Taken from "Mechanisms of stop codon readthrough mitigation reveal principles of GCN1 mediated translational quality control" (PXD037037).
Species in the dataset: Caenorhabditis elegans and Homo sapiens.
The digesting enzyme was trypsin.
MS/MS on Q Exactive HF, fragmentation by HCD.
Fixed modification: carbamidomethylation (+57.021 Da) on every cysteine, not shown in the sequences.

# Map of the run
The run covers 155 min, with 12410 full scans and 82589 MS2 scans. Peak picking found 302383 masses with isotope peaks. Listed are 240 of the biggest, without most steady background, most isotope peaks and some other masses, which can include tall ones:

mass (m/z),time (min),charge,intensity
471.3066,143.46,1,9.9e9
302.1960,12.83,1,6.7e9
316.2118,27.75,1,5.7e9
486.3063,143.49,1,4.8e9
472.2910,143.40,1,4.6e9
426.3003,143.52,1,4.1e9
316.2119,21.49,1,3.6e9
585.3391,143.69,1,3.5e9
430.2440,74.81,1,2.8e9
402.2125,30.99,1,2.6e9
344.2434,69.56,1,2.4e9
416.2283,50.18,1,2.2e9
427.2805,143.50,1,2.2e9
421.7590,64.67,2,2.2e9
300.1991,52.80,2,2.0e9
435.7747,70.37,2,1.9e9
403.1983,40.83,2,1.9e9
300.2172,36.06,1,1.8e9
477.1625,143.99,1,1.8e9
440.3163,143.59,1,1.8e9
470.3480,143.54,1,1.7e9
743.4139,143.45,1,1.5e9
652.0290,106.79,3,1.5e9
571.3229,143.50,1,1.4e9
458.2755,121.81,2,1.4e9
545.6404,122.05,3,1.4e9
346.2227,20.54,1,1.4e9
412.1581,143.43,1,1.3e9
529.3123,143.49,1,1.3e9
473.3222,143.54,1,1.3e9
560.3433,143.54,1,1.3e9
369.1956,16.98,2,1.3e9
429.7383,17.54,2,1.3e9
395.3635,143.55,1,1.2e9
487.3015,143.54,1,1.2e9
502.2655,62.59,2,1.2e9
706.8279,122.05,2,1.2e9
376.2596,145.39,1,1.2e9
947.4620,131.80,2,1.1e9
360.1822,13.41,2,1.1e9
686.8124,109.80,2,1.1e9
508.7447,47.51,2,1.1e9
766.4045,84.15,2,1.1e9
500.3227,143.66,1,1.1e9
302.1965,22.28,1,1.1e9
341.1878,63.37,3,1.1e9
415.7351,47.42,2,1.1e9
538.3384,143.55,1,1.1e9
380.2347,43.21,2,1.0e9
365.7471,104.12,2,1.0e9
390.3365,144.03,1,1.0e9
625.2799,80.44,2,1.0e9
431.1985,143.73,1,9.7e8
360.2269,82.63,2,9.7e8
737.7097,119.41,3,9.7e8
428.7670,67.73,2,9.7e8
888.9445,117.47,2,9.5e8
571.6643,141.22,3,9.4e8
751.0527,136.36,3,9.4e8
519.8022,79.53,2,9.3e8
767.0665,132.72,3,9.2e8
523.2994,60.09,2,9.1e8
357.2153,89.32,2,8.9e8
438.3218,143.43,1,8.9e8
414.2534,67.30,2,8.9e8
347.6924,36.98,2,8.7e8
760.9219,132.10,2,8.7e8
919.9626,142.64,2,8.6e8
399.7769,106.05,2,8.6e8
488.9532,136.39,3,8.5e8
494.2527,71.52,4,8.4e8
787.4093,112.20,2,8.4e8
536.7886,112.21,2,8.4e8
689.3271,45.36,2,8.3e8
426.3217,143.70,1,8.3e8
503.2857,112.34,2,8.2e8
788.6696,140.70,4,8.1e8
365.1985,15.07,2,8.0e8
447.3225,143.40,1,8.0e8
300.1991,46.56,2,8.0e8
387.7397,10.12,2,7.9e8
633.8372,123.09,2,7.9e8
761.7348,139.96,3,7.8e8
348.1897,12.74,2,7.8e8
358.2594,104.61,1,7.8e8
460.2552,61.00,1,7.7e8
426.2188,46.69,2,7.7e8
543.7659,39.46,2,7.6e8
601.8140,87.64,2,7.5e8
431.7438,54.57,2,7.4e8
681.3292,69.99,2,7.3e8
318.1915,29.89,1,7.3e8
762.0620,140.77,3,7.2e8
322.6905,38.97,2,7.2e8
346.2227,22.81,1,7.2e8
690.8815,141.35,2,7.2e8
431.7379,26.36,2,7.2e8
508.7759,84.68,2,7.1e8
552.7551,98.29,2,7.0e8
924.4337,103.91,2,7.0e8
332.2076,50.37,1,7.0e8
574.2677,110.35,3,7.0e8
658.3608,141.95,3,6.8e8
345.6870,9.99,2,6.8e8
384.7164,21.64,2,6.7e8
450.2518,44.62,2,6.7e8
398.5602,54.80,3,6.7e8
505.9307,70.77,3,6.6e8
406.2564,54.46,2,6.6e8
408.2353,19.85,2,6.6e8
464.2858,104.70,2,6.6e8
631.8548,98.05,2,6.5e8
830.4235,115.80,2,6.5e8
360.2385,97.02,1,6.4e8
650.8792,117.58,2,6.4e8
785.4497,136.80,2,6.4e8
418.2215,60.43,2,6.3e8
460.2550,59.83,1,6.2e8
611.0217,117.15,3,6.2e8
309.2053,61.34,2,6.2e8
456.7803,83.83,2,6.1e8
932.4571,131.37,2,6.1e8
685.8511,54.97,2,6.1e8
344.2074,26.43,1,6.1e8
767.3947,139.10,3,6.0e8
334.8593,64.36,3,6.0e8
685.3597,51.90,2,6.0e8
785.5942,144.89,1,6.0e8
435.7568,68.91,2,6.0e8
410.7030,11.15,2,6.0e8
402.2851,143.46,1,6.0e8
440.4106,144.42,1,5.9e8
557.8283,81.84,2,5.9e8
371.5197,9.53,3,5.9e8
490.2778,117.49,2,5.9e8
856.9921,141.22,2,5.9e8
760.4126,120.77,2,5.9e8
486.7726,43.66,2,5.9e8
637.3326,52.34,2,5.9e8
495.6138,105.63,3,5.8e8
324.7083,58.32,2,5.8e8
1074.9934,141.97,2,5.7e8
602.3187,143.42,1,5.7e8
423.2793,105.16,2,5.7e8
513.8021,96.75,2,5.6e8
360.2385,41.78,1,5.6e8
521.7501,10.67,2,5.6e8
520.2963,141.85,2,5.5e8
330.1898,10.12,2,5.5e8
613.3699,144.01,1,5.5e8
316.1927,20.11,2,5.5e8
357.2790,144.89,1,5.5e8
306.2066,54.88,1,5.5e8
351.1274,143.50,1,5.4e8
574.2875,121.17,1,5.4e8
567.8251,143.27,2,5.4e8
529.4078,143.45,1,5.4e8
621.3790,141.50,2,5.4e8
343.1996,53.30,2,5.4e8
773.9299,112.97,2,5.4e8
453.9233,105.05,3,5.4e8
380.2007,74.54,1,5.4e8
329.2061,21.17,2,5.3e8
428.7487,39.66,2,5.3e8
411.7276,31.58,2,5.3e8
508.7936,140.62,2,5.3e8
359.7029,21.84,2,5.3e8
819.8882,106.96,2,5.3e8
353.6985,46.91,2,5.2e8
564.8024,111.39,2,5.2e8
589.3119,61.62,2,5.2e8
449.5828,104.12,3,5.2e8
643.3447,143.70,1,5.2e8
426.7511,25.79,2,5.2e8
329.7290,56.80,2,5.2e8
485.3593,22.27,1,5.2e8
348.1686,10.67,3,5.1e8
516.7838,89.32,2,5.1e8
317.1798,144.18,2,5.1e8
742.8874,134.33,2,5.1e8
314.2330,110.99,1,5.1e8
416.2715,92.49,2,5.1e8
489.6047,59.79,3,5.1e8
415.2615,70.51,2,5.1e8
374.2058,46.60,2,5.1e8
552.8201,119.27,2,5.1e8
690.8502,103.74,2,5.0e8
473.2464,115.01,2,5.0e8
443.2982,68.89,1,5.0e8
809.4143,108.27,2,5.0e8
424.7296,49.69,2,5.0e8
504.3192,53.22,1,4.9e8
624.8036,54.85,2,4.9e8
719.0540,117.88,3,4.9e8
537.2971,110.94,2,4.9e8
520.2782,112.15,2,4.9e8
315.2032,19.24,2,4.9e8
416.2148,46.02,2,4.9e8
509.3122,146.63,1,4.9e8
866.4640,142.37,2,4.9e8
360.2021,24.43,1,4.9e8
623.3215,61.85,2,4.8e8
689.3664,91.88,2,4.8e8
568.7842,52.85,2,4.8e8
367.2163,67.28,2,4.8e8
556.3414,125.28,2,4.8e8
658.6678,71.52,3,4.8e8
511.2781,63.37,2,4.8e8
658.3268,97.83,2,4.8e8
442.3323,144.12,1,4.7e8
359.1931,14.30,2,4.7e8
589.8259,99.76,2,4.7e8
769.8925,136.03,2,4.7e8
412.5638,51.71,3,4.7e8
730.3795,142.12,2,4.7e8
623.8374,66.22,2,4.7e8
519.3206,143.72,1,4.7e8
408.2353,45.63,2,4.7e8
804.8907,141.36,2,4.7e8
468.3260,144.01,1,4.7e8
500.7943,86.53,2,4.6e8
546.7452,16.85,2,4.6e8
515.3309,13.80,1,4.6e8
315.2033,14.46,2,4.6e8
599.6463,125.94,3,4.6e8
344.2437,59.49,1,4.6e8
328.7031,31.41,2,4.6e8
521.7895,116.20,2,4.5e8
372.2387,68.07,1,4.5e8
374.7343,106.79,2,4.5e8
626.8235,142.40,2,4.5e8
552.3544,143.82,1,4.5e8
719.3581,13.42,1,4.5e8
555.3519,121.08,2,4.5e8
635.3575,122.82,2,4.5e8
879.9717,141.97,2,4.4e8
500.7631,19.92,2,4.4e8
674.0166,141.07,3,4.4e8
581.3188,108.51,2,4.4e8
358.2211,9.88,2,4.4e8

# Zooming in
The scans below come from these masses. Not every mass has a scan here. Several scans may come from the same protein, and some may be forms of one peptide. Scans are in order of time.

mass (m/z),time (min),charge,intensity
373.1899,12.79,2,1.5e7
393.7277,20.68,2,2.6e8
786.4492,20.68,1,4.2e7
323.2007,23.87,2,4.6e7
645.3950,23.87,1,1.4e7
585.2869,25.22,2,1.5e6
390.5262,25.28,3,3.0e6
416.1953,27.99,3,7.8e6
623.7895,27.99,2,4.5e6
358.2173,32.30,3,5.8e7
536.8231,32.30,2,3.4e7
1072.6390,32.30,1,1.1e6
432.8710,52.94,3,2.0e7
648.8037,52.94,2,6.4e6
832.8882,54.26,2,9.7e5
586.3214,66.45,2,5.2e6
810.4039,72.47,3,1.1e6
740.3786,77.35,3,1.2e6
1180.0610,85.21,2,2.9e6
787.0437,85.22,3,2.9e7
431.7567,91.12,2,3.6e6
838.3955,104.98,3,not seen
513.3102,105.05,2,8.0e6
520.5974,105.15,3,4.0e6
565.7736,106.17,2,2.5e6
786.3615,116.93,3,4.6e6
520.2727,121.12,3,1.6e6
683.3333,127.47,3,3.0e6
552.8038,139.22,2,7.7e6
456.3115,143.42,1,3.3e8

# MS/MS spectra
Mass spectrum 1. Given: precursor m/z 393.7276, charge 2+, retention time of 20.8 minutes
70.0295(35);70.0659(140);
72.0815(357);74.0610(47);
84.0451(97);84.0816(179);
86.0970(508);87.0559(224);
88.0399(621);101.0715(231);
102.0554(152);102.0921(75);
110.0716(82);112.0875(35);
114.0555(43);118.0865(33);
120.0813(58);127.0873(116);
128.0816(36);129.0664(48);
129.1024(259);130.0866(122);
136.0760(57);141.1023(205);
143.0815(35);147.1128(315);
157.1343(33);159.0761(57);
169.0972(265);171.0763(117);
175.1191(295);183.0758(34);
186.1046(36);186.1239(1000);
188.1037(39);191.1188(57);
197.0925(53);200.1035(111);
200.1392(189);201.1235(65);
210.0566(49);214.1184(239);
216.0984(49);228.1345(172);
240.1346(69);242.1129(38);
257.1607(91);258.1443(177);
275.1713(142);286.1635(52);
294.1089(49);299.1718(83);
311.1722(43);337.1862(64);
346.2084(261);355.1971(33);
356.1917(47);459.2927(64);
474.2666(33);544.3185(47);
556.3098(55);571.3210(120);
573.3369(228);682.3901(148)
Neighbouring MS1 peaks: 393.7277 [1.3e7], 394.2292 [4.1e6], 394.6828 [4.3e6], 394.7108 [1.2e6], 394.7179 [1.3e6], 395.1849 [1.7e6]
Peptide candidates:
- NVNIAQK (0.99)
Peak assignments: imm V (72.0815) | imm Q-NH3 (84.0451) | imm K-NH3 (84.0816) | imm L/I (86.0970) | a1+ (87.0559) | imm Q (101.0715) | y1-H2O+ (129.1024) | y1-NH3+ (130.0866) | y1+ (147.1128) | a2+ (186.1239) | b2-NH3+ (197.0925) | AQ internal (200.1035) | NI-CO internal (200.1392) | b2+ (214.1184) | NI internal (228.1345) | y2-H2O+ (257.1607) | y2-NH3+ (258.1443) | y2+ (275.1713) | NIA internal (299.1718) | y3+ (346.2084) | y4+ (459.2927) | y5-NH3+ (556.3098) | y5+ (573.3369)

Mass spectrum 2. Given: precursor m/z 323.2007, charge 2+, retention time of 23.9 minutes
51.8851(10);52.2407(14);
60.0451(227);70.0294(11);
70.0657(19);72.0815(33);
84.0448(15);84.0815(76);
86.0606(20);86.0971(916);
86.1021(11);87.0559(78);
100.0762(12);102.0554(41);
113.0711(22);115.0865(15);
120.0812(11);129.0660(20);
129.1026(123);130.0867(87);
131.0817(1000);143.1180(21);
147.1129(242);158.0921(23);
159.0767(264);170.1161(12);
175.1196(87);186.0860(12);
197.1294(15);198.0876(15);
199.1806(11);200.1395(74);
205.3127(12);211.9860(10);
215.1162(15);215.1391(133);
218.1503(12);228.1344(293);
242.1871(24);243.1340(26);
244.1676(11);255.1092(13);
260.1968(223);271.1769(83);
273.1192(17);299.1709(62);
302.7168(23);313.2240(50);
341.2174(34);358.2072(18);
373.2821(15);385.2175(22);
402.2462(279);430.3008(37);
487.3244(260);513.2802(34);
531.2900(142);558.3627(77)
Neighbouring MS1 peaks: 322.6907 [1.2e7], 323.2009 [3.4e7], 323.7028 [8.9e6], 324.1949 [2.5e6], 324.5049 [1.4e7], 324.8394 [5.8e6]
Peptide candidates:
- SAGGIIK (0.95)
Peak assignments: a1+ (60.0451) | imm K-NH3 (84.0815) | imm L/I (86.0971) | AG internal (129.0660) | y1-H2O+ (129.1026) | y1-NH3+ (130.0867) | a2+ (131.0817) | y1+ (147.1129) | b2+ (159.0767) | AGG internal (186.0860) | b3-H2O+ (198.0876) | GGI internal (228.1344) | y2-H2O+ (242.1871) | y5++ (244.1676) | b4-H2O+ (255.1092) | y2+ (260.1968) | b4+ (273.1192) | AGGI internal (299.1709) | GGII internal (341.2174) | y3+ (373.2821) | y4+ (430.3008) | y5+ (487.3244) | y6+ (558.3627)

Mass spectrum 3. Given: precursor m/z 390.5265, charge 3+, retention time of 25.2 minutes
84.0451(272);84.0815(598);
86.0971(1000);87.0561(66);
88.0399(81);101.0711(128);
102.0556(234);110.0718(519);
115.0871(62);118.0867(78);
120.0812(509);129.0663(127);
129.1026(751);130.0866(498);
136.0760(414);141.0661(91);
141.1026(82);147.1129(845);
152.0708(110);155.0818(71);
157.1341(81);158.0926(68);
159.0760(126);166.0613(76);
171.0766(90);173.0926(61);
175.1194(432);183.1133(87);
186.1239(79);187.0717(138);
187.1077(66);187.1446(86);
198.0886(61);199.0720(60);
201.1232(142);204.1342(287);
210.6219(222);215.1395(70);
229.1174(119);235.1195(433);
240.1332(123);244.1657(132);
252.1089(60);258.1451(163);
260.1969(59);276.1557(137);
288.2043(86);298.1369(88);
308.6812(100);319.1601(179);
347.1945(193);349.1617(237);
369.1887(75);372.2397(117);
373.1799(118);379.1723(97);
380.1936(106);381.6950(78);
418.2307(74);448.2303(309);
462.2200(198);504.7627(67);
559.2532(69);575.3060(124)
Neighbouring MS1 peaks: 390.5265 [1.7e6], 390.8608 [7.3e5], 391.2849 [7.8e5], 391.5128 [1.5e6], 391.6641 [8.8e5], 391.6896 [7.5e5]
Peptide candidates:
- PHNVM[Oxidation]IDAEK (0.99)
Peak assignments: imm E-H2O (84.0451) | imm K-NH3 (84.0815) | imm L/I (86.0971) | imm N (87.0561) | imm D (88.0399) | imm E (102.0556) | imm H (110.0718) | y1-H2O+ (129.1026) | y1-NH3+ (130.0866) | y1+ (147.1129) | b2+ (235.1195) | y2-H2O+ (258.1451) | y2+ (276.1557) | b5++ (298.1369) | y3+ (347.1945) | b3+ (349.1617) | b4+ (448.2303) | y4+ (462.2200) | y5+ (575.3060)

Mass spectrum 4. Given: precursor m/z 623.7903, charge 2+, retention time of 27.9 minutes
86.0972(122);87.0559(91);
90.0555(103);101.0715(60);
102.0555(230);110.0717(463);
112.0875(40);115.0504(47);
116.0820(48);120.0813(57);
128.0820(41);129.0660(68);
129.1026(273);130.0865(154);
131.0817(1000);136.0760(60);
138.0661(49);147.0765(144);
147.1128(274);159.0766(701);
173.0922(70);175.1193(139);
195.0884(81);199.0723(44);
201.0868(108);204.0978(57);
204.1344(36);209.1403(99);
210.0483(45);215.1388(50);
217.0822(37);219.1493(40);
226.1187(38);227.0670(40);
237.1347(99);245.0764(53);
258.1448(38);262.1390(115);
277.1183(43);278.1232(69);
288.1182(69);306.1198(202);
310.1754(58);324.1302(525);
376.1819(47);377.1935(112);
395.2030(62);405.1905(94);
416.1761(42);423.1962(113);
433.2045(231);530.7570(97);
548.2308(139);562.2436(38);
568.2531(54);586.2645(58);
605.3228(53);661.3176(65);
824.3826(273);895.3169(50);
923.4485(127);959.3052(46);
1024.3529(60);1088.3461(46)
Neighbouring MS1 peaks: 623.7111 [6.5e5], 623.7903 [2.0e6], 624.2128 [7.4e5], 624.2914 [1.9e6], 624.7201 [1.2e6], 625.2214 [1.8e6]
Peptide candidates:
- EGHVYLDGNDK (0.99)
Peak assignments: imm L/I (86.0972) | imm N (87.0559) | a1+ (102.0555) | imm H (110.0717) | y1-H2O+ (129.1026) | y1-NH3+ (130.0865) | imm Y (136.0760) | y1+ (147.1128) | a2+ (159.0766) | GH internal (195.0884) | HV-CO internal (209.1403) | HV internal (237.1347) | y2+ (262.1390) | b3-H2O+ (306.1198) | b3+ (324.1302) | y3+ (376.1819) | a4+ (395.2030) | b4-H2O+ (405.1905) | y4-NH3+ (416.1761) | b4+ (423.1962) | y4+ (433.2045) | y9++ (530.7570) | y5+ (548.2308) | b5-H2O+ (568.2531) | b5+ (586.2645) | y6+ (661.3176) | y7+ (824.3826) | y8+ (923.4485)

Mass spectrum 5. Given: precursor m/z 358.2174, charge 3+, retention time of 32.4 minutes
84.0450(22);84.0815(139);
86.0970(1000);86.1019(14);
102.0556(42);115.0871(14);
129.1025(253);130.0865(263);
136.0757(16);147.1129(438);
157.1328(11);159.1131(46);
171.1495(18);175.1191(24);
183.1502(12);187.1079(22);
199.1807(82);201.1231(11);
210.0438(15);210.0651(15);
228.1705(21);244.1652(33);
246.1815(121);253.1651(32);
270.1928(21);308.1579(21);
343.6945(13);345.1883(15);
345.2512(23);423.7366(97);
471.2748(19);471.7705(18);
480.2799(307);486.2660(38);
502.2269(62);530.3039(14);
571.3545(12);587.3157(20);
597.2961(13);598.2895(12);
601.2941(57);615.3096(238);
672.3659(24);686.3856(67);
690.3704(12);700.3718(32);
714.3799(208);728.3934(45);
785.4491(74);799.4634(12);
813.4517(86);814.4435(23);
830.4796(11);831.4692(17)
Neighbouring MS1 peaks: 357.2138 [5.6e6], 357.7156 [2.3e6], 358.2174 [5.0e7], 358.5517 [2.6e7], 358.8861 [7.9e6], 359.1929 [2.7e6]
Peptide candidates:
- IIRSEEVVK (0.99)
Peak assignments: imm E-H2O (84.0450) | imm K-NH3 (84.0815) | imm L/I (86.0970) | imm E (102.0556) | y1-H2O+ (129.1025) | y1-NH3+ (130.0865) | y1+ (147.1129) | a2+ (199.1807) | y2-H2O+ (228.1705) | y2+ (246.1815) | IR internal (270.1928) | y3+ (345.2512) | y7++ (423.7366) | y8-H2O++ (471.2748) | y8-NH3++ (471.7705) | y8++ (480.2799) | IRSE internal (486.2660) | RSEE internal (502.2269) | y6+ (690.3704) | b6+ (728.3934)

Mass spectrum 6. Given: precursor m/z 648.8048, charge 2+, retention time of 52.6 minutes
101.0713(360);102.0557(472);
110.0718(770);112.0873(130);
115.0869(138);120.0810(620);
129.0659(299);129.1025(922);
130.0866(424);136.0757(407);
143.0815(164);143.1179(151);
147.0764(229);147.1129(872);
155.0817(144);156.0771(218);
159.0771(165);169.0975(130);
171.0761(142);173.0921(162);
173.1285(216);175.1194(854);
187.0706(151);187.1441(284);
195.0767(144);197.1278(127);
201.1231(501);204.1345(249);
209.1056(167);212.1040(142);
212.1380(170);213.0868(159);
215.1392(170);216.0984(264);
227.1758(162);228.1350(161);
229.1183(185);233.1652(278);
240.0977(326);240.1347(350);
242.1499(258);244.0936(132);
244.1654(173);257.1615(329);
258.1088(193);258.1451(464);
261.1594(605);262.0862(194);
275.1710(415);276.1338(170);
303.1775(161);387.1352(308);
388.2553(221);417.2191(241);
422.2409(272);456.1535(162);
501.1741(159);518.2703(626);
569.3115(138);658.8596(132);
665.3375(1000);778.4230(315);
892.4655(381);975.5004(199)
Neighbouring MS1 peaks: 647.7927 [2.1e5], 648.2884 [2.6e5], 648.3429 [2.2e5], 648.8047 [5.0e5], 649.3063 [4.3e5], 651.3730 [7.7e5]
Peptide candidates:
- EQM[Oxidation]NLFTNQR (0.99)
Peak assignments: imm Q (101.0713) | a1+ (102.0557) | imm R-NH3 (112.0873) | imm F (120.0810) | y1+ (175.1194) | b2-H2O+ (240.0977) | b2+ (258.1088) | y2+ (303.1775) | b3-H2O+ (387.1352) | y3+ (417.2191) | b4-H2O+ (501.1741) | y4+ (518.2703) | y5+ (665.3375) | y6+ (778.4230) | y7+ (892.4655) | y8-CH4SO+ (975.5004)

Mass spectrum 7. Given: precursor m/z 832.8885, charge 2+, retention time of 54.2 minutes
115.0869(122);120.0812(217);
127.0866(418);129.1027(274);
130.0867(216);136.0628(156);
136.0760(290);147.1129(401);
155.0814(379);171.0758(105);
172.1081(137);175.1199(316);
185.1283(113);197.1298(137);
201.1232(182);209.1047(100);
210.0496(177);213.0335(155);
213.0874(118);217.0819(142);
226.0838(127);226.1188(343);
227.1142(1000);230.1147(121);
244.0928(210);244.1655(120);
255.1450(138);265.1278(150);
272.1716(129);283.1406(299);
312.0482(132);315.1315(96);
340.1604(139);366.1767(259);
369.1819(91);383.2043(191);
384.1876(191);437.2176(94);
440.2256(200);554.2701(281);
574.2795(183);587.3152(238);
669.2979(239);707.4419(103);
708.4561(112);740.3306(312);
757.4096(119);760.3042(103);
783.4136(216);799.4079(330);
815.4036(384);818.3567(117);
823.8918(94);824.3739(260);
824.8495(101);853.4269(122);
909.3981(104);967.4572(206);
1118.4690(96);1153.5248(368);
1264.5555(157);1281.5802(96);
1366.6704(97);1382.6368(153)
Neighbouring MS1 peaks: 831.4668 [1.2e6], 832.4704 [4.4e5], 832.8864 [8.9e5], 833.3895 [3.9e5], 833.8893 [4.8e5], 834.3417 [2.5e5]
Peptide candidates:
- GPQTQGENIADNGGVHA (0.99)
Peak assignments: a2+ (127.0866) | b2+ (155.0814) | IA internal (185.1283) | y2-H2O+ (209.1047) | EN-H2O internal (226.0838) | PQ internal (226.1188) | y2+ (227.1142) | QT internal (230.1147) | EN internal (244.0928) | a3+ (255.1450) | b3-H2O+ (265.1278) | b3+ (283.1406) | QGE internal (315.1315) | b4-H2O+ (366.1767) | y4+ (383.2043) | b4+ (384.1876) | y5+ (440.2256) | y6+ (554.2701) | y7+ (669.2979) | y8+ (740.3306) | p-H2O++ (823.8918) | p-NH3++ (824.3739) | y9+ (853.4269) | y10+ (967.4572) | y12+ (1153.5248) | b13-H2O+ (1264.5555) | y13+ (1281.5802) | y14+ (1382.6368)

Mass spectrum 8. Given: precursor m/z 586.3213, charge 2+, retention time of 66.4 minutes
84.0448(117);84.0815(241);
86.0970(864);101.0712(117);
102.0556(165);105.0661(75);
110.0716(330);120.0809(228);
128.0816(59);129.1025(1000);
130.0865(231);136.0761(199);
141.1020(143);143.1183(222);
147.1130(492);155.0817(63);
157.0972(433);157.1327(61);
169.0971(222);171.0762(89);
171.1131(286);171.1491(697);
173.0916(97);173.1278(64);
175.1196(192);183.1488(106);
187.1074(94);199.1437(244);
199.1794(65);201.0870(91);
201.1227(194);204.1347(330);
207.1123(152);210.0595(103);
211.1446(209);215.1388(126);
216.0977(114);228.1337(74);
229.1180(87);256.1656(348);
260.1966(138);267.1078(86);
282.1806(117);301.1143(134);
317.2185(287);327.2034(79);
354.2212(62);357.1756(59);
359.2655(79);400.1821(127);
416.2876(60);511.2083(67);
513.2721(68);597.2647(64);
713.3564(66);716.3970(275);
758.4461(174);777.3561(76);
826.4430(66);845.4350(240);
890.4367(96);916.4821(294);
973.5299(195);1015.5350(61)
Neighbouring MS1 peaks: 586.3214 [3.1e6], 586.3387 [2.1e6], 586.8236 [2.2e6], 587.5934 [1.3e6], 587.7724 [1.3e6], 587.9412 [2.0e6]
Peptide candidates:
- GVVAEGNEVLGK (0.99)
Peak assignments: imm E-H2O (84.0448) | imm K-NH3 (84.0815) | imm L/I (86.0970) | imm E (102.0556) | a2+ (129.1025) | y1-NH3+ (130.0865) | VA-CO internal (143.1183) | y1+ (147.1130) | b2+ (157.0972) | VA internal (171.1131) | VV-CO internal (171.1491) | AE-CO internal (173.0916) | y2-NH3+ (187.1074) | VV internal (199.1437) | AE internal (201.0870) | EV-CO internal (201.1227) | y2+ (204.1347) | EV internal (229.1180) | b3+ (256.1656) | EGN internal (301.1143) | y3+ (317.2185) | b4+ (327.2034) | VAEG internal (357.1756) | GNEV internal (400.1821) | y4+ (416.2876) | b6+ (513.2721) | y7+ (716.3970) | y8+ (845.4350) | y9+ (916.4821) | y10+ (1015.5350)

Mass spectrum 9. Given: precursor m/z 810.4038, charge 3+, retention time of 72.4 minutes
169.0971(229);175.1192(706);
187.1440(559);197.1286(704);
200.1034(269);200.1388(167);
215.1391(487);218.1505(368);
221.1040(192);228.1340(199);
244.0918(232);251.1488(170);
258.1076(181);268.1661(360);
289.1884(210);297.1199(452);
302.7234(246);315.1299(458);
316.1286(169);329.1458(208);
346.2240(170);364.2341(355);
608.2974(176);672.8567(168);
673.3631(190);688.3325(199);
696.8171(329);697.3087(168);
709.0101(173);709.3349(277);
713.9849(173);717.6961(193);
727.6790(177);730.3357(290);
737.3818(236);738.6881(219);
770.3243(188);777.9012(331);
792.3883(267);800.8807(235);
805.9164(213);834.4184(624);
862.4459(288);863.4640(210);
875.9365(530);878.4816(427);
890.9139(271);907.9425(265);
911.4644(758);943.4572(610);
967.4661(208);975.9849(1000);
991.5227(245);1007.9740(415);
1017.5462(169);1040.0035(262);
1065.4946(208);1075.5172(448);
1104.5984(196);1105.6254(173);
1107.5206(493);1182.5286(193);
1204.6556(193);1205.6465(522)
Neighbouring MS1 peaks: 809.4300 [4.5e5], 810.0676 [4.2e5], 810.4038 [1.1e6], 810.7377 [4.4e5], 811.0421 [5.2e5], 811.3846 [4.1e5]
Peptide candidates:
- LTAQEAM[Oxidation]GHEYFRPVVEAHAR isolated at M+1 (0.99)
Peak assignments: y1+ (175.1192) | a2+ (187.1440) | b2-H2O+ (197.1286) | b2+ (215.1391) | b3-H2O+ (268.1661) | AQE internal (329.1458) | y11++ (672.8567) | y11++ 13C (673.3631) | y12++ (737.3818) | y19+++ (738.6881) | y13++ (805.9164) | y14++ (834.4184) | y15-CH4SO++ (875.9365) | y8+ (878.4816) | y15++ (907.9425) | y16-CH4SO++ (911.4644) | y16++ (943.4572) | y17-CH4SO++ (975.9849) | y17++ (1007.9740) | y9-NH3+ (1017.5462) | y19++ (1107.5206)

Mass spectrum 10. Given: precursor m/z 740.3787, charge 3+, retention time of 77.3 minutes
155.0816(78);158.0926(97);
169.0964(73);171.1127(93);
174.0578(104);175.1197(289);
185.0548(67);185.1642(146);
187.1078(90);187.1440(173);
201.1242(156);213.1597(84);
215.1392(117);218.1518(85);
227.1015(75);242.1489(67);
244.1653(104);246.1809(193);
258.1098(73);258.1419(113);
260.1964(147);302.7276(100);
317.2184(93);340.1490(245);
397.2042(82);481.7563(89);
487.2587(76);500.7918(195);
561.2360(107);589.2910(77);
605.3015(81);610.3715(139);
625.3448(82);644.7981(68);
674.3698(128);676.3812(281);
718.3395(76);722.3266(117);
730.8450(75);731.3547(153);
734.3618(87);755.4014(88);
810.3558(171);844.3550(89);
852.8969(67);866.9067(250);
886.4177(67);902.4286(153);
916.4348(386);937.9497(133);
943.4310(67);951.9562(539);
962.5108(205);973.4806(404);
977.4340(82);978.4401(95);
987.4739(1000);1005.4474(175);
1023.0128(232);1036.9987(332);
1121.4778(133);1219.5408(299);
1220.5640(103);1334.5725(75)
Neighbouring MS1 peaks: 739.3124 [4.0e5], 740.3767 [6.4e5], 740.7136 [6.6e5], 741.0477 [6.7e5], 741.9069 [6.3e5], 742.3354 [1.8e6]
Peptide candidates:
- RTTTEESAEVDDRELVAAVK (0.99)
Peak assignments: VA internal (171.1127) | LV-CO internal (185.1642) | LV internal (213.1597) | VAA internal (242.1489) | y5++ (244.1653) | y2+ (246.1809) | y3+ (317.2184) | y9++ (500.7918) | b5+ (589.2910) | b6+ (718.3395) | b14++ (810.3558) | b15++ (866.9067) | b16++ (916.4348) | b17++ (951.9562) | b18++ (987.4739) | b9+ (1005.4474) | y19-H2O++ (1023.0128) | b19++ (1036.9987) | b11+ (1219.5408) | b12+ (1334.5725)

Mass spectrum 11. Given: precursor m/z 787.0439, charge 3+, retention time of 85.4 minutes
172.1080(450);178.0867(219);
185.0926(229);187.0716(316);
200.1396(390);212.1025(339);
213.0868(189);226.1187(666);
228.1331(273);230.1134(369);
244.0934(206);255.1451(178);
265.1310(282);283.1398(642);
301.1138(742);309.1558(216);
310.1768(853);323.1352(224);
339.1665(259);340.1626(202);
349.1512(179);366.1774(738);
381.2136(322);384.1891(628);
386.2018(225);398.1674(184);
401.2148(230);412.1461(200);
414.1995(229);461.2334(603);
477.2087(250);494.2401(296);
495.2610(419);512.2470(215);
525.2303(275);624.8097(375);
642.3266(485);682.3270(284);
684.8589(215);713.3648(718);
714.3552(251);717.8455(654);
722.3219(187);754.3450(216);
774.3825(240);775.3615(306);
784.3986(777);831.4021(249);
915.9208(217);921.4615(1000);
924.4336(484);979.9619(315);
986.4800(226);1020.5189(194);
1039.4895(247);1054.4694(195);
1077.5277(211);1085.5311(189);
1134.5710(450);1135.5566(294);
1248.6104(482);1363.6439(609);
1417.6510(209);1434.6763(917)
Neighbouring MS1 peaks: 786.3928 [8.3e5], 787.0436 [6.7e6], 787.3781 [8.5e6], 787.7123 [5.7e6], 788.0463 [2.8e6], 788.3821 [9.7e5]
Relative to scan 7, the neutral mass is about 694.35 Da heavier. Shared peaks include that scan's b3+ and b4+. Shifted by that mass: that scan's y2+ to 921.4615 (y8+ here), y5+ to 1134.5710 (y11+ here), y6+ to 1248.6104 (y12+ here), y7+ to 1363.6439 (y13+ here), y8+ to 1434.6763 (y14+ here).
Peptide candidates:
- GPQTQGENIADNGGVHAAFNAYK (0.99)
Peak assignments: GE internal (187.0716) | NI-CO internal (200.1396) | QT-H2O internal (212.1025) | PQ internal (226.1187) | NI internal (228.1331) | QT internal (230.1134) | EN internal (244.0934) | a3+ (255.1451) | b3-H2O+ (265.1310) | b3+ (283.1398) | GEN internal (301.1138) | y2+ (310.1768) | NAY internal (349.1512) | b4-H2O+ (366.1774) | y3+ (381.2136) | b4+ (384.1891) | GENI internal (414.1995) | y8++ (461.2334) | b5-H2O+ (494.2401) | y4+ (495.2610) | b5+ (512.2470) | y12++ (624.8097) | y5+ (642.3266) | y13++ (682.3270) | y6+ (713.3648) | y14++ (717.8455) | y15++ (774.3825) | y7+ (784.3986) | y16++ (831.4021) | y18-NH3++ (915.9208) | y8+ (921.4615) | y18++ (924.4336) | y19-NH3++ (979.9619) | y9+ (1020.5189) | y11+ (1134.5710) | y12+ (1248.6104) | y13+ (1363.6439) | y14-NH3+ (1417.6510) | y14+ (1434.6763)

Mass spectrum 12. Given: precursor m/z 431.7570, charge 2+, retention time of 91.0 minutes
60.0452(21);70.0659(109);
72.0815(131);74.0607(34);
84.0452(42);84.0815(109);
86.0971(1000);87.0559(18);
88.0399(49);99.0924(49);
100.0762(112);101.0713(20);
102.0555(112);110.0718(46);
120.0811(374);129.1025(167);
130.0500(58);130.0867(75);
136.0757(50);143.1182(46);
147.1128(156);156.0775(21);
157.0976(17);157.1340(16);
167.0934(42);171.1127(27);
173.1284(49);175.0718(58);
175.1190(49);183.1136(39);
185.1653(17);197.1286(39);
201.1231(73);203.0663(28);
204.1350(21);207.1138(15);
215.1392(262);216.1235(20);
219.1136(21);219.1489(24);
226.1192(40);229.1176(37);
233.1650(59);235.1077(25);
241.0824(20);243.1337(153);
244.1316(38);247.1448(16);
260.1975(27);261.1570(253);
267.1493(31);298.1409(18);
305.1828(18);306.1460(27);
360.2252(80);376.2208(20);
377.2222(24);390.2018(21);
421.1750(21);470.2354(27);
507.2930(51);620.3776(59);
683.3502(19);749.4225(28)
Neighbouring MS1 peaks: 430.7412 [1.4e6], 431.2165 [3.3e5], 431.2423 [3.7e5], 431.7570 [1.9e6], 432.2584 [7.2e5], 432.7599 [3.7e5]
Peptide candidates:
- LELFVNK (0.99)
Peak assignments: imm V (72.0815) | imm E-H2O (84.0452) | imm K-NH3 (84.0815) | imm L/I (86.0971) | imm N (87.0559) | imm E (102.0555) | imm F (120.0811) | y1-H2O+ (129.1025) | y1-NH3+ (130.0867) | y1+ (147.1128) | a2+ (215.1392) | FV-CO internal (219.1489) | b2+ (243.1337) | y2-NH3+ (244.1316) | FV internal (247.1448) | y2+ (261.1570) | y3+ (360.2252) | ELF internal (390.2018) | y4+ (507.2930) | y5+ (620.3776) | y6+ (749.4225)

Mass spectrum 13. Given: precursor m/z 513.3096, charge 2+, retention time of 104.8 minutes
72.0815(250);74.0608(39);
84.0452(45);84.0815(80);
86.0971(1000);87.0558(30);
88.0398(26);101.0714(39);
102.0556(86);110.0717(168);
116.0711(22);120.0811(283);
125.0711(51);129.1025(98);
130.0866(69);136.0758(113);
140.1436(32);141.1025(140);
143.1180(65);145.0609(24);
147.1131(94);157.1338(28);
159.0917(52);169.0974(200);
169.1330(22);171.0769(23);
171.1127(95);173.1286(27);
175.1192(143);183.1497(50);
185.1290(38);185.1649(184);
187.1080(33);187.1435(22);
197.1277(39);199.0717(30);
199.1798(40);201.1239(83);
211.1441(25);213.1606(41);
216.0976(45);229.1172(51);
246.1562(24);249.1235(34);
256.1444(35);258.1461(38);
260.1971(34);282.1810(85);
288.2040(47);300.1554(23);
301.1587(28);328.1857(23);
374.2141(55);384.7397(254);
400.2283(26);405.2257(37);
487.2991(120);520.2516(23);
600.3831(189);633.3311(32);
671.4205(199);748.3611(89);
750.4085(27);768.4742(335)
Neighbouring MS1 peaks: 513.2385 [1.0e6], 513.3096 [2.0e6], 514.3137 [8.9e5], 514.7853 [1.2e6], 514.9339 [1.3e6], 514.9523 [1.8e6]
Peptide candidates:
- SGIPALLQAR (0.99)
Peak assignments: imm Q-NH3 (84.0452) | imm L/I (86.0971) | imm Q (101.0714) | PA-CO internal (141.1025) | GI-CO internal (143.1180) | b2+ (145.0609) | AL-CO internal (157.1338) | PA internal (169.0974) | GI internal (171.1127) | y1+ (175.1192) | IP-CO internal (183.1497) | AL internal (185.1290) | IP internal (211.1441) | y2+ (246.1562) | b3+ (258.1461) | IPA internal (282.1810) | y3+ (374.2141) | y7++ (384.7397) | y4+ (487.2991) | y5+ (600.3831) | y6+ (671.4205) | y7+ (768.4742)

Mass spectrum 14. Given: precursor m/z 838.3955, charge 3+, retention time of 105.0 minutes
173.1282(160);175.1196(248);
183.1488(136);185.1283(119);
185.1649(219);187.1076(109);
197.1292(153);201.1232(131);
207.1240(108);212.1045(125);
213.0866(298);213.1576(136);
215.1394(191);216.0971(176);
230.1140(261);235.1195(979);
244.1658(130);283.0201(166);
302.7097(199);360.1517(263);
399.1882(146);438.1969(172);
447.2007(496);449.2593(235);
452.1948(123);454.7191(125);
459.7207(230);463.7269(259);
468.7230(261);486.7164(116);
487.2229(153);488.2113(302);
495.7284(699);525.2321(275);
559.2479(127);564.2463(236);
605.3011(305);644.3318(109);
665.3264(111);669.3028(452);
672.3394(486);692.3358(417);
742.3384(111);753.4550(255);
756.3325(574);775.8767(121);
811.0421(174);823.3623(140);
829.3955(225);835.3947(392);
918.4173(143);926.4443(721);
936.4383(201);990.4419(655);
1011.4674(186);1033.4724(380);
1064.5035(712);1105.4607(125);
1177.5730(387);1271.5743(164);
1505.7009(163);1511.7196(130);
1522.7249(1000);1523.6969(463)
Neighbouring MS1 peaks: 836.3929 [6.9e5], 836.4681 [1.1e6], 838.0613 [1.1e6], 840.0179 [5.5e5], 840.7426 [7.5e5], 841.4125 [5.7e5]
Peptide candidates:
- RTDDALYTQIMVDPHSPSM[Oxidation]YR isolated at M+1 (0.85)
- RTDDALYTQIMVDPHSP[Oxidation]SMYR isolated at M+1 (0.15)
Same sequence; the site is what is uncertain.
Peak assignments, assuming the first: y1+ (175.1196) | AL internal (185.1283) | PH-CO internal (207.1240) | TQ-H2O internal (212.1045) | DP internal (213.0866) | TQ internal (230.1140) | PH internal (235.1195) | y7-H2O++ (438.1969) | y7++ (447.2007) | b8-H2O++ (459.7207) | y8-CH4SO++ (463.7269) | b8++ (468.7230) | y8-H2O++ (486.7164) | y8-NH3++ (487.2229) | b4+ (488.2113) | y8++ (495.7284) | b5+ (559.2479) | y5-CH4SO+ (605.3011) | a6+ (644.3318) | y5+ (669.3028) | b6+ (672.3394) | y6-CH4SO+ (692.3358) | y6+ (756.3325) | y7-CH4SO+ (829.3955) | b7+ (835.3947) | b8-H2O+ (918.4173) | y8-CH4SO+ (926.4443) | b8+ (936.4383) | y8+ (990.4419) | b9+ (1064.5035) | y9+ (1105.4607) | b10+ (1177.5730) | b13-NH3+ (1505.7009) | b13+ (1522.7249)

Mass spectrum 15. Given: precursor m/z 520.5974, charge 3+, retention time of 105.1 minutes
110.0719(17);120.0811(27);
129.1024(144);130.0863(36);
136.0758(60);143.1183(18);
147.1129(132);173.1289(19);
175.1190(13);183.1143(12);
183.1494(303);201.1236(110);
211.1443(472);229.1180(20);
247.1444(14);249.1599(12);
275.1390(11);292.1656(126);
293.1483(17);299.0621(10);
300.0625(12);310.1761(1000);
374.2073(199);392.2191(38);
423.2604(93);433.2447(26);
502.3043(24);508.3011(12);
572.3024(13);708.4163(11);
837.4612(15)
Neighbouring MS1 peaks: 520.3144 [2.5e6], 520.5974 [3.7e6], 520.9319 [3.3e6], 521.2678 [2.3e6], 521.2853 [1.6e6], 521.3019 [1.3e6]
Peptide candidates:
- DLETSIETVHLM[Oxidation]R (0.90)
Peak assignments: imm H (110.0719) | y1+ (175.1190) | a2+ (201.1236) | b2+ (229.1180) | y4-CH4SO+ (508.3011) | y4+ (572.3024) | y6-CH4SO+ (708.4163) | y7-CH4SO+ (837.4612)

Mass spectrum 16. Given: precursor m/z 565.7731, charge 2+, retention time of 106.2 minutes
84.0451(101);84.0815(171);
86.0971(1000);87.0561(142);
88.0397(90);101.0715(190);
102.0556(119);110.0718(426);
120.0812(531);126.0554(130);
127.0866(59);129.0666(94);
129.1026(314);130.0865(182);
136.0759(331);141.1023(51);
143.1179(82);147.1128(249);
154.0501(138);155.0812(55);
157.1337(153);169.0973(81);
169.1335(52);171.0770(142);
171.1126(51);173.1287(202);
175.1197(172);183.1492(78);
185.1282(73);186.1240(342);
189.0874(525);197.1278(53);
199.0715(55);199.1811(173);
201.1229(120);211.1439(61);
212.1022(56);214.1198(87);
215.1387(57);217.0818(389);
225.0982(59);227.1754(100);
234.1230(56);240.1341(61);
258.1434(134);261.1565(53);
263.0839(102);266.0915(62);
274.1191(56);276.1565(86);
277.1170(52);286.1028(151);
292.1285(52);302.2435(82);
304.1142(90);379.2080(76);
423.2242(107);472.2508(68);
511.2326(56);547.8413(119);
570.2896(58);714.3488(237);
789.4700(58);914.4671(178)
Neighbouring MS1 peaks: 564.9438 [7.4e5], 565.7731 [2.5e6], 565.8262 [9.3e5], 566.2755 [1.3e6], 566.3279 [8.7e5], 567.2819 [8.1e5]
Peptide candidates:
- SESLGSFFEK (0.99)
Peak assignments: imm E-H2O (84.0451) | imm K-NH3 (84.0815) | imm L/I (86.0971) | imm E (102.0556) | imm F (120.0812) | y1-H2O+ (129.1026) | y1-NH3+ (130.0865) | LG-CO internal (143.1179) | y1+ (147.1128) | LG internal (171.1126) | SL-CO internal (173.1287) | a2+ (189.0874) | b2-H2O+ (199.0715) | SL internal (201.1229) | b2+ (217.0818) | y2-H2O+ (258.1434) | GSF-H2O internal (274.1191) | y2+ (276.1565) | FE internal (277.1170) | b3-H2O+ (286.1028) | GSF internal (292.1285) | b3+ (304.1142) | y3+ (423.2242) | y4+ (570.2896) | y6+ (714.3488) | y8+ (914.4671)

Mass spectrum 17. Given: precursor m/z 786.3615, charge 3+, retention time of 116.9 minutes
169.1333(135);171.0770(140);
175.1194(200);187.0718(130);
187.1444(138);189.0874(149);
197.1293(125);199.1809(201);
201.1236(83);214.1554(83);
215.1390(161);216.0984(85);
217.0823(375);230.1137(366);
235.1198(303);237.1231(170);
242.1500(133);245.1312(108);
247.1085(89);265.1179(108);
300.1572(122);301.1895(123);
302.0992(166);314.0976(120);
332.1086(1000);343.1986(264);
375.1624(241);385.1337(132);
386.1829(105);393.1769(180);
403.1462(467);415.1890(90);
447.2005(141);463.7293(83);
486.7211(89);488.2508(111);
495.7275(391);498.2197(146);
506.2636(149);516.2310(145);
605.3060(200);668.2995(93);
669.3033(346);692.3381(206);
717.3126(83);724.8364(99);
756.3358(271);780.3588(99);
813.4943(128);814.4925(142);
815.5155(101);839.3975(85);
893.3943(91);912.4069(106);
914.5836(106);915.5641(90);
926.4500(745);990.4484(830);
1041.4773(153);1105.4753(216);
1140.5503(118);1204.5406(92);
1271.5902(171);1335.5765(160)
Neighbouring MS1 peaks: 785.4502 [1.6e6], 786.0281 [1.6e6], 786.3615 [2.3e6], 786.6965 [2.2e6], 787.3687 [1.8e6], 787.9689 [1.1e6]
Peptide candidates:
- TDDALYTQIMVDPHSPSM[Oxidation]YR isolated at M+1 (0.90)
- TDDALYTQIMVDPHSP[Oxidation]SMYR isolated at M+1 (0.10)
Same sequence; the site is what is uncertain.
Peak assignments, assuming the first: y1+ (175.1194) | DA internal (187.0718) | a2+ (189.0874) | QI-CO internal (214.1554) | b2+ (217.0823) | TQ internal (230.1137) | PH internal (235.1198) | YT-CO internal (237.1231) | QI internal (242.1500) | IM internal (245.1312) | YT-H2O internal (247.1085) | YT internal (265.1179) | DAL internal (300.1572) | DDA internal (302.0992) | b3-H2O+ (314.0976) | b3+ (332.1086) | TQI internal (343.1986) | b4-H2O+ (385.1337) | YTQ internal (393.1769) | b4+ (403.1462) | y7++ (447.2005) | y8-CH4SO++ (463.7293) | y8-H2O++ (486.7211) | y8++ (495.7275) | b5-H2O+ (498.2197) | LYTQ internal (506.2636) | b5+ (516.2310) | y5-CH4SO+ (605.3060) | y11++ (668.2995) | y5+ (669.3033) | y6-CH4SO+ (692.3381) | y12++ (724.8364) | y6+ (756.3358) | y14++ (839.3975) | y7+ (893.3943) | y15-NH3++ (912.4069) | y8-CH4SO+ (926.4500) | y8+ (990.4484) | y9-CH4SO+ (1041.4773) | y9+ (1105.4753) | y10-CH4SO+ (1140.5503) | y10+ (1204.5406) | y11-CH4SO+ (1271.5902) | y11+ (1335.5765)

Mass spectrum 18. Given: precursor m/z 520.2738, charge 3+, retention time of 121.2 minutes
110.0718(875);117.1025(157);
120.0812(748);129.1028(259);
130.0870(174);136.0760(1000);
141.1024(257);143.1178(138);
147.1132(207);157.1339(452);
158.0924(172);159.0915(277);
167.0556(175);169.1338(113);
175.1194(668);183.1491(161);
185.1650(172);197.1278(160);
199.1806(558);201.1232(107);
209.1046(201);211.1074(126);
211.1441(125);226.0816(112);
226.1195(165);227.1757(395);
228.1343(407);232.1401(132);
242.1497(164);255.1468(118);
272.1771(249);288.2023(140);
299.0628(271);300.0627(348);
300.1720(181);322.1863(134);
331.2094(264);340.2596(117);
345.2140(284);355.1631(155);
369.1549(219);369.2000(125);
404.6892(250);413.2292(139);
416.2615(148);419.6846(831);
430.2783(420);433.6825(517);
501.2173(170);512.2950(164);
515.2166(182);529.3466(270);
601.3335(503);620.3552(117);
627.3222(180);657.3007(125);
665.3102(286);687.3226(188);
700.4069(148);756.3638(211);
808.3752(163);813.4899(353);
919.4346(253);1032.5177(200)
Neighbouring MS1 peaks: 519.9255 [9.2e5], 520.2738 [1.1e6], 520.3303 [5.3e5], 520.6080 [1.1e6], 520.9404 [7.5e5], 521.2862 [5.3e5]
Peptide candidates:
- VQIWLYEDVTHR (0.99)
Peak assignments: imm H (110.0718) | imm Y (136.0760) | y1-NH3+ (158.0924) | imm W (159.0915) | y1+ (175.1194) | b2-NH3+ (211.1074) | b2+ (228.1343) | y3+ (413.2292) | y4+ (512.2950) | y5+ (627.3222) | y6+ (756.3638) | y7+ (919.4346) | y8+ (1032.5177)

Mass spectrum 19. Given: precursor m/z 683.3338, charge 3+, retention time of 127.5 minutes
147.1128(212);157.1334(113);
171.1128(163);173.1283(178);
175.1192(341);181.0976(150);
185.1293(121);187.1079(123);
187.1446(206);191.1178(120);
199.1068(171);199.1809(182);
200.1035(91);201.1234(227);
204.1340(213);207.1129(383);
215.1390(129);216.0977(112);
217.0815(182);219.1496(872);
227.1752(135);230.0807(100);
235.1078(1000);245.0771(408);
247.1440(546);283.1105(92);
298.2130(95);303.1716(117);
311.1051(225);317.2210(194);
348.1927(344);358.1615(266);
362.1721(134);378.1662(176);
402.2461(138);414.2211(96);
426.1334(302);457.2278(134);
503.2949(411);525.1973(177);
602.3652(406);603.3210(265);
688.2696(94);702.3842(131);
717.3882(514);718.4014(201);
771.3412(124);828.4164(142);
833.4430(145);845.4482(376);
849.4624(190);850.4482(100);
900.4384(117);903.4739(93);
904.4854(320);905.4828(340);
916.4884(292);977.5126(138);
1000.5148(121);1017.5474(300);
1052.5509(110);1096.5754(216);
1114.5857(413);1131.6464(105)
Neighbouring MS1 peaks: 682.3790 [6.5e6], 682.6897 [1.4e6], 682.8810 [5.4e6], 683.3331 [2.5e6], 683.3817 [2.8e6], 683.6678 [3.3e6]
Peptide candidates:
- VFVDYM[Oxidation]YPTAQDVTNIR (0.99)
Peak assignments: y1+ (175.1192) | a2+ (219.1496) | b2+ (247.1440) | FVD internal (362.1721) | VDY internal (378.1662) | y3+ (402.2461) | y7-H2O++ (414.2211) | DYM[Oxidation] internal (426.1334) | y4+ (503.2949) | y5+ (602.3652) | y6+ (717.3882) | b6+ (771.3412) | y7-NH3+ (828.4164) | y7+ (845.4482) | y8+ (916.4884) | y9-NH3+ (1000.5148) | y9+ (1017.5474) | y10-H2O+ (1096.5754) | y10+ (1114.5857)

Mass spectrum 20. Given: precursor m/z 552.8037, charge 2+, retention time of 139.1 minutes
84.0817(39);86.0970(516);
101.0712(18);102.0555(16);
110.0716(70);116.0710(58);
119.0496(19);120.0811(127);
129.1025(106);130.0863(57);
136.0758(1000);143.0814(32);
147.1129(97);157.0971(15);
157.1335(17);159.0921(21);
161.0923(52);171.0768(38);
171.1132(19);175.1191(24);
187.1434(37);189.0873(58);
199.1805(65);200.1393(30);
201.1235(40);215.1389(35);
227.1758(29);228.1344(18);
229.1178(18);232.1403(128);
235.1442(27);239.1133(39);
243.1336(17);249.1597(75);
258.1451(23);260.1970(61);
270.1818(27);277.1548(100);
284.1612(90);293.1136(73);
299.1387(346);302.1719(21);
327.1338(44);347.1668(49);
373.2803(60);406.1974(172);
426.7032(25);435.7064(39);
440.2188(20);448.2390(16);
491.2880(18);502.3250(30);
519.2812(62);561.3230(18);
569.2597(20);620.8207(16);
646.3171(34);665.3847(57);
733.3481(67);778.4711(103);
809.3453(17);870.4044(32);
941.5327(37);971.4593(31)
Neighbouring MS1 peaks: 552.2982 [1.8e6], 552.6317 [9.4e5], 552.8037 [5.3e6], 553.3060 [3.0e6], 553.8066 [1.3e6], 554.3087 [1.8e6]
Peptide candidates:
- YYLYELLK (0.99)
Peak assignments: imm K-NH3 (84.0817) | imm L/I (86.0970) | imm E (102.0555) | y1-H2O+ (129.1025) | y1-NH3+ (130.0863) | imm Y (136.0758) | y1+ (147.1129) | LL-CO internal (199.1805) | EL-CO internal (215.1389) | LL internal (227.1758) | EL internal (243.1336) | YL-CO internal (249.1597) | y2+ (260.1970) | YL internal (277.1548) | YE internal (293.1136) | a2+ (299.1387) | b2+ (327.1338) | y3+ (373.2803) | LYE internal (406.1974) | b3+ (440.2188) | y4+ (502.3250) | LYEL internal (519.2812) | YLYE internal (569.2597) | y5+ (665.3847) | y6+ (778.4711) | y7+ (941.5327)

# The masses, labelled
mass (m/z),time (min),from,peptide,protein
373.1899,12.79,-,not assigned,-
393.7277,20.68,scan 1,NVNIAQK,rpl-4
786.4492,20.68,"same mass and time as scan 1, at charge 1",NVNIAQK,rpl-4
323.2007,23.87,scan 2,SAGGIIK,nep-17
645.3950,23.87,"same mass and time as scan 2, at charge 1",SAGGIIK,nep-17
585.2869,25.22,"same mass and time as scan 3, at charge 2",PHNVM[Oxidation]IDAEK,kin-3
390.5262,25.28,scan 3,PHNVM[Oxidation]IDAEK,kin-3
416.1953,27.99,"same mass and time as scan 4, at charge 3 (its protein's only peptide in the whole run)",EGHVYLDGNDK,TIL domain-containing protein (G4S7A1) (rests on one peptide)
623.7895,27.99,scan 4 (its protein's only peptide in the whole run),EGHVYLDGNDK,TIL domain-containing protein (G4S7A1) (rests on one peptide)
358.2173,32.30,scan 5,IIRSEEVVK,rpl-4
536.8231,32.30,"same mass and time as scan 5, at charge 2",IIRSEEVVK,rpl-4
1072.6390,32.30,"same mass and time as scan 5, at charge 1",IIRSEEVVK,rpl-4
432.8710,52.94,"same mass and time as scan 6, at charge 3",EQM[Oxidation]NLFTNQR,exc-4
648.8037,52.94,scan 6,EQM[Oxidation]NLFTNQR,exc-4
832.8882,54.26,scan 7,GPQTQGENIADNGGVHA,nep-17
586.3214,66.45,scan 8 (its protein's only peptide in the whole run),GVVAEGNEVLGK,Peptidase C1A papain C-terminal domain-containing protein (Q9BL26) (rests on one peptide)
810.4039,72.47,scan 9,LTAQEAM[Oxidation]GHEYFRPVVEAHAR isolated at M+1,kin-3
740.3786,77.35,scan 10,RTTTEESAEVDDRELVAAVK,scc-3
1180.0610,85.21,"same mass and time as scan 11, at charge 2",GPQTQGENIADNGGVHAAFNAYK,nep-17
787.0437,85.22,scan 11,GPQTQGENIADNGGVHAAFNAYK,nep-17
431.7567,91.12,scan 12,LELFVNK,scc-3 (or a close relative)
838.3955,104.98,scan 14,RTDDALYTQIMVDPHSPSM[Oxidation]YR isolated at M+1 (site uncertain),nep-17
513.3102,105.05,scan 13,SGIPALLQAR,rpl-4
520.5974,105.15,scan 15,DLETSIETVHLM[Oxidation]R,scc-3
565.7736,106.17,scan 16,SESLGSFFEK,far-5
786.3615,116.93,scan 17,TDDALYTQIMVDPHSPSM[Oxidation]YR isolated at M+1 (site uncertain),nep-17
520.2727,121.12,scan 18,VQIWLYEDVTHR,snr-6
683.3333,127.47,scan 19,VFVDYM[Oxidation]YPTAQDVTNIR,nep-17
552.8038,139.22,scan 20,YYLYELLK,kin-3
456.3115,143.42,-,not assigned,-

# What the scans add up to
- Scans 1, 5 and 13: 3 peptides of Large ribosomal subunit protein uL4 (rpl-4, O02056). These scans cover residues 113-119, 130-139 and 292-300 of its 345 residues.
- Scans 2, 7, 11, 14, 17 and 19: 6 peptides of Peptidase_M13_N domain-containing protein (nep-17, O45569). These scans cover residues 1246-1262, 1264-1270, 1470-1492 and 1531-1551 of its 1589 residues.
- Scans 3, 9 and 20: 3 peptides of Casein kinase II subunit alpha (kin-3, P18334). These scans cover residues 134-141, 158-167 and 312-332 of its 360 residues.
- Scans 10, 12 and 15: 3 peptides of Cohesin subunit scc-3 (scc-3, Q19555). These scans cover residues 98-117, 391-397 and 410-422 of its 1096 residues. 1 of the peptides could also come from a close relative.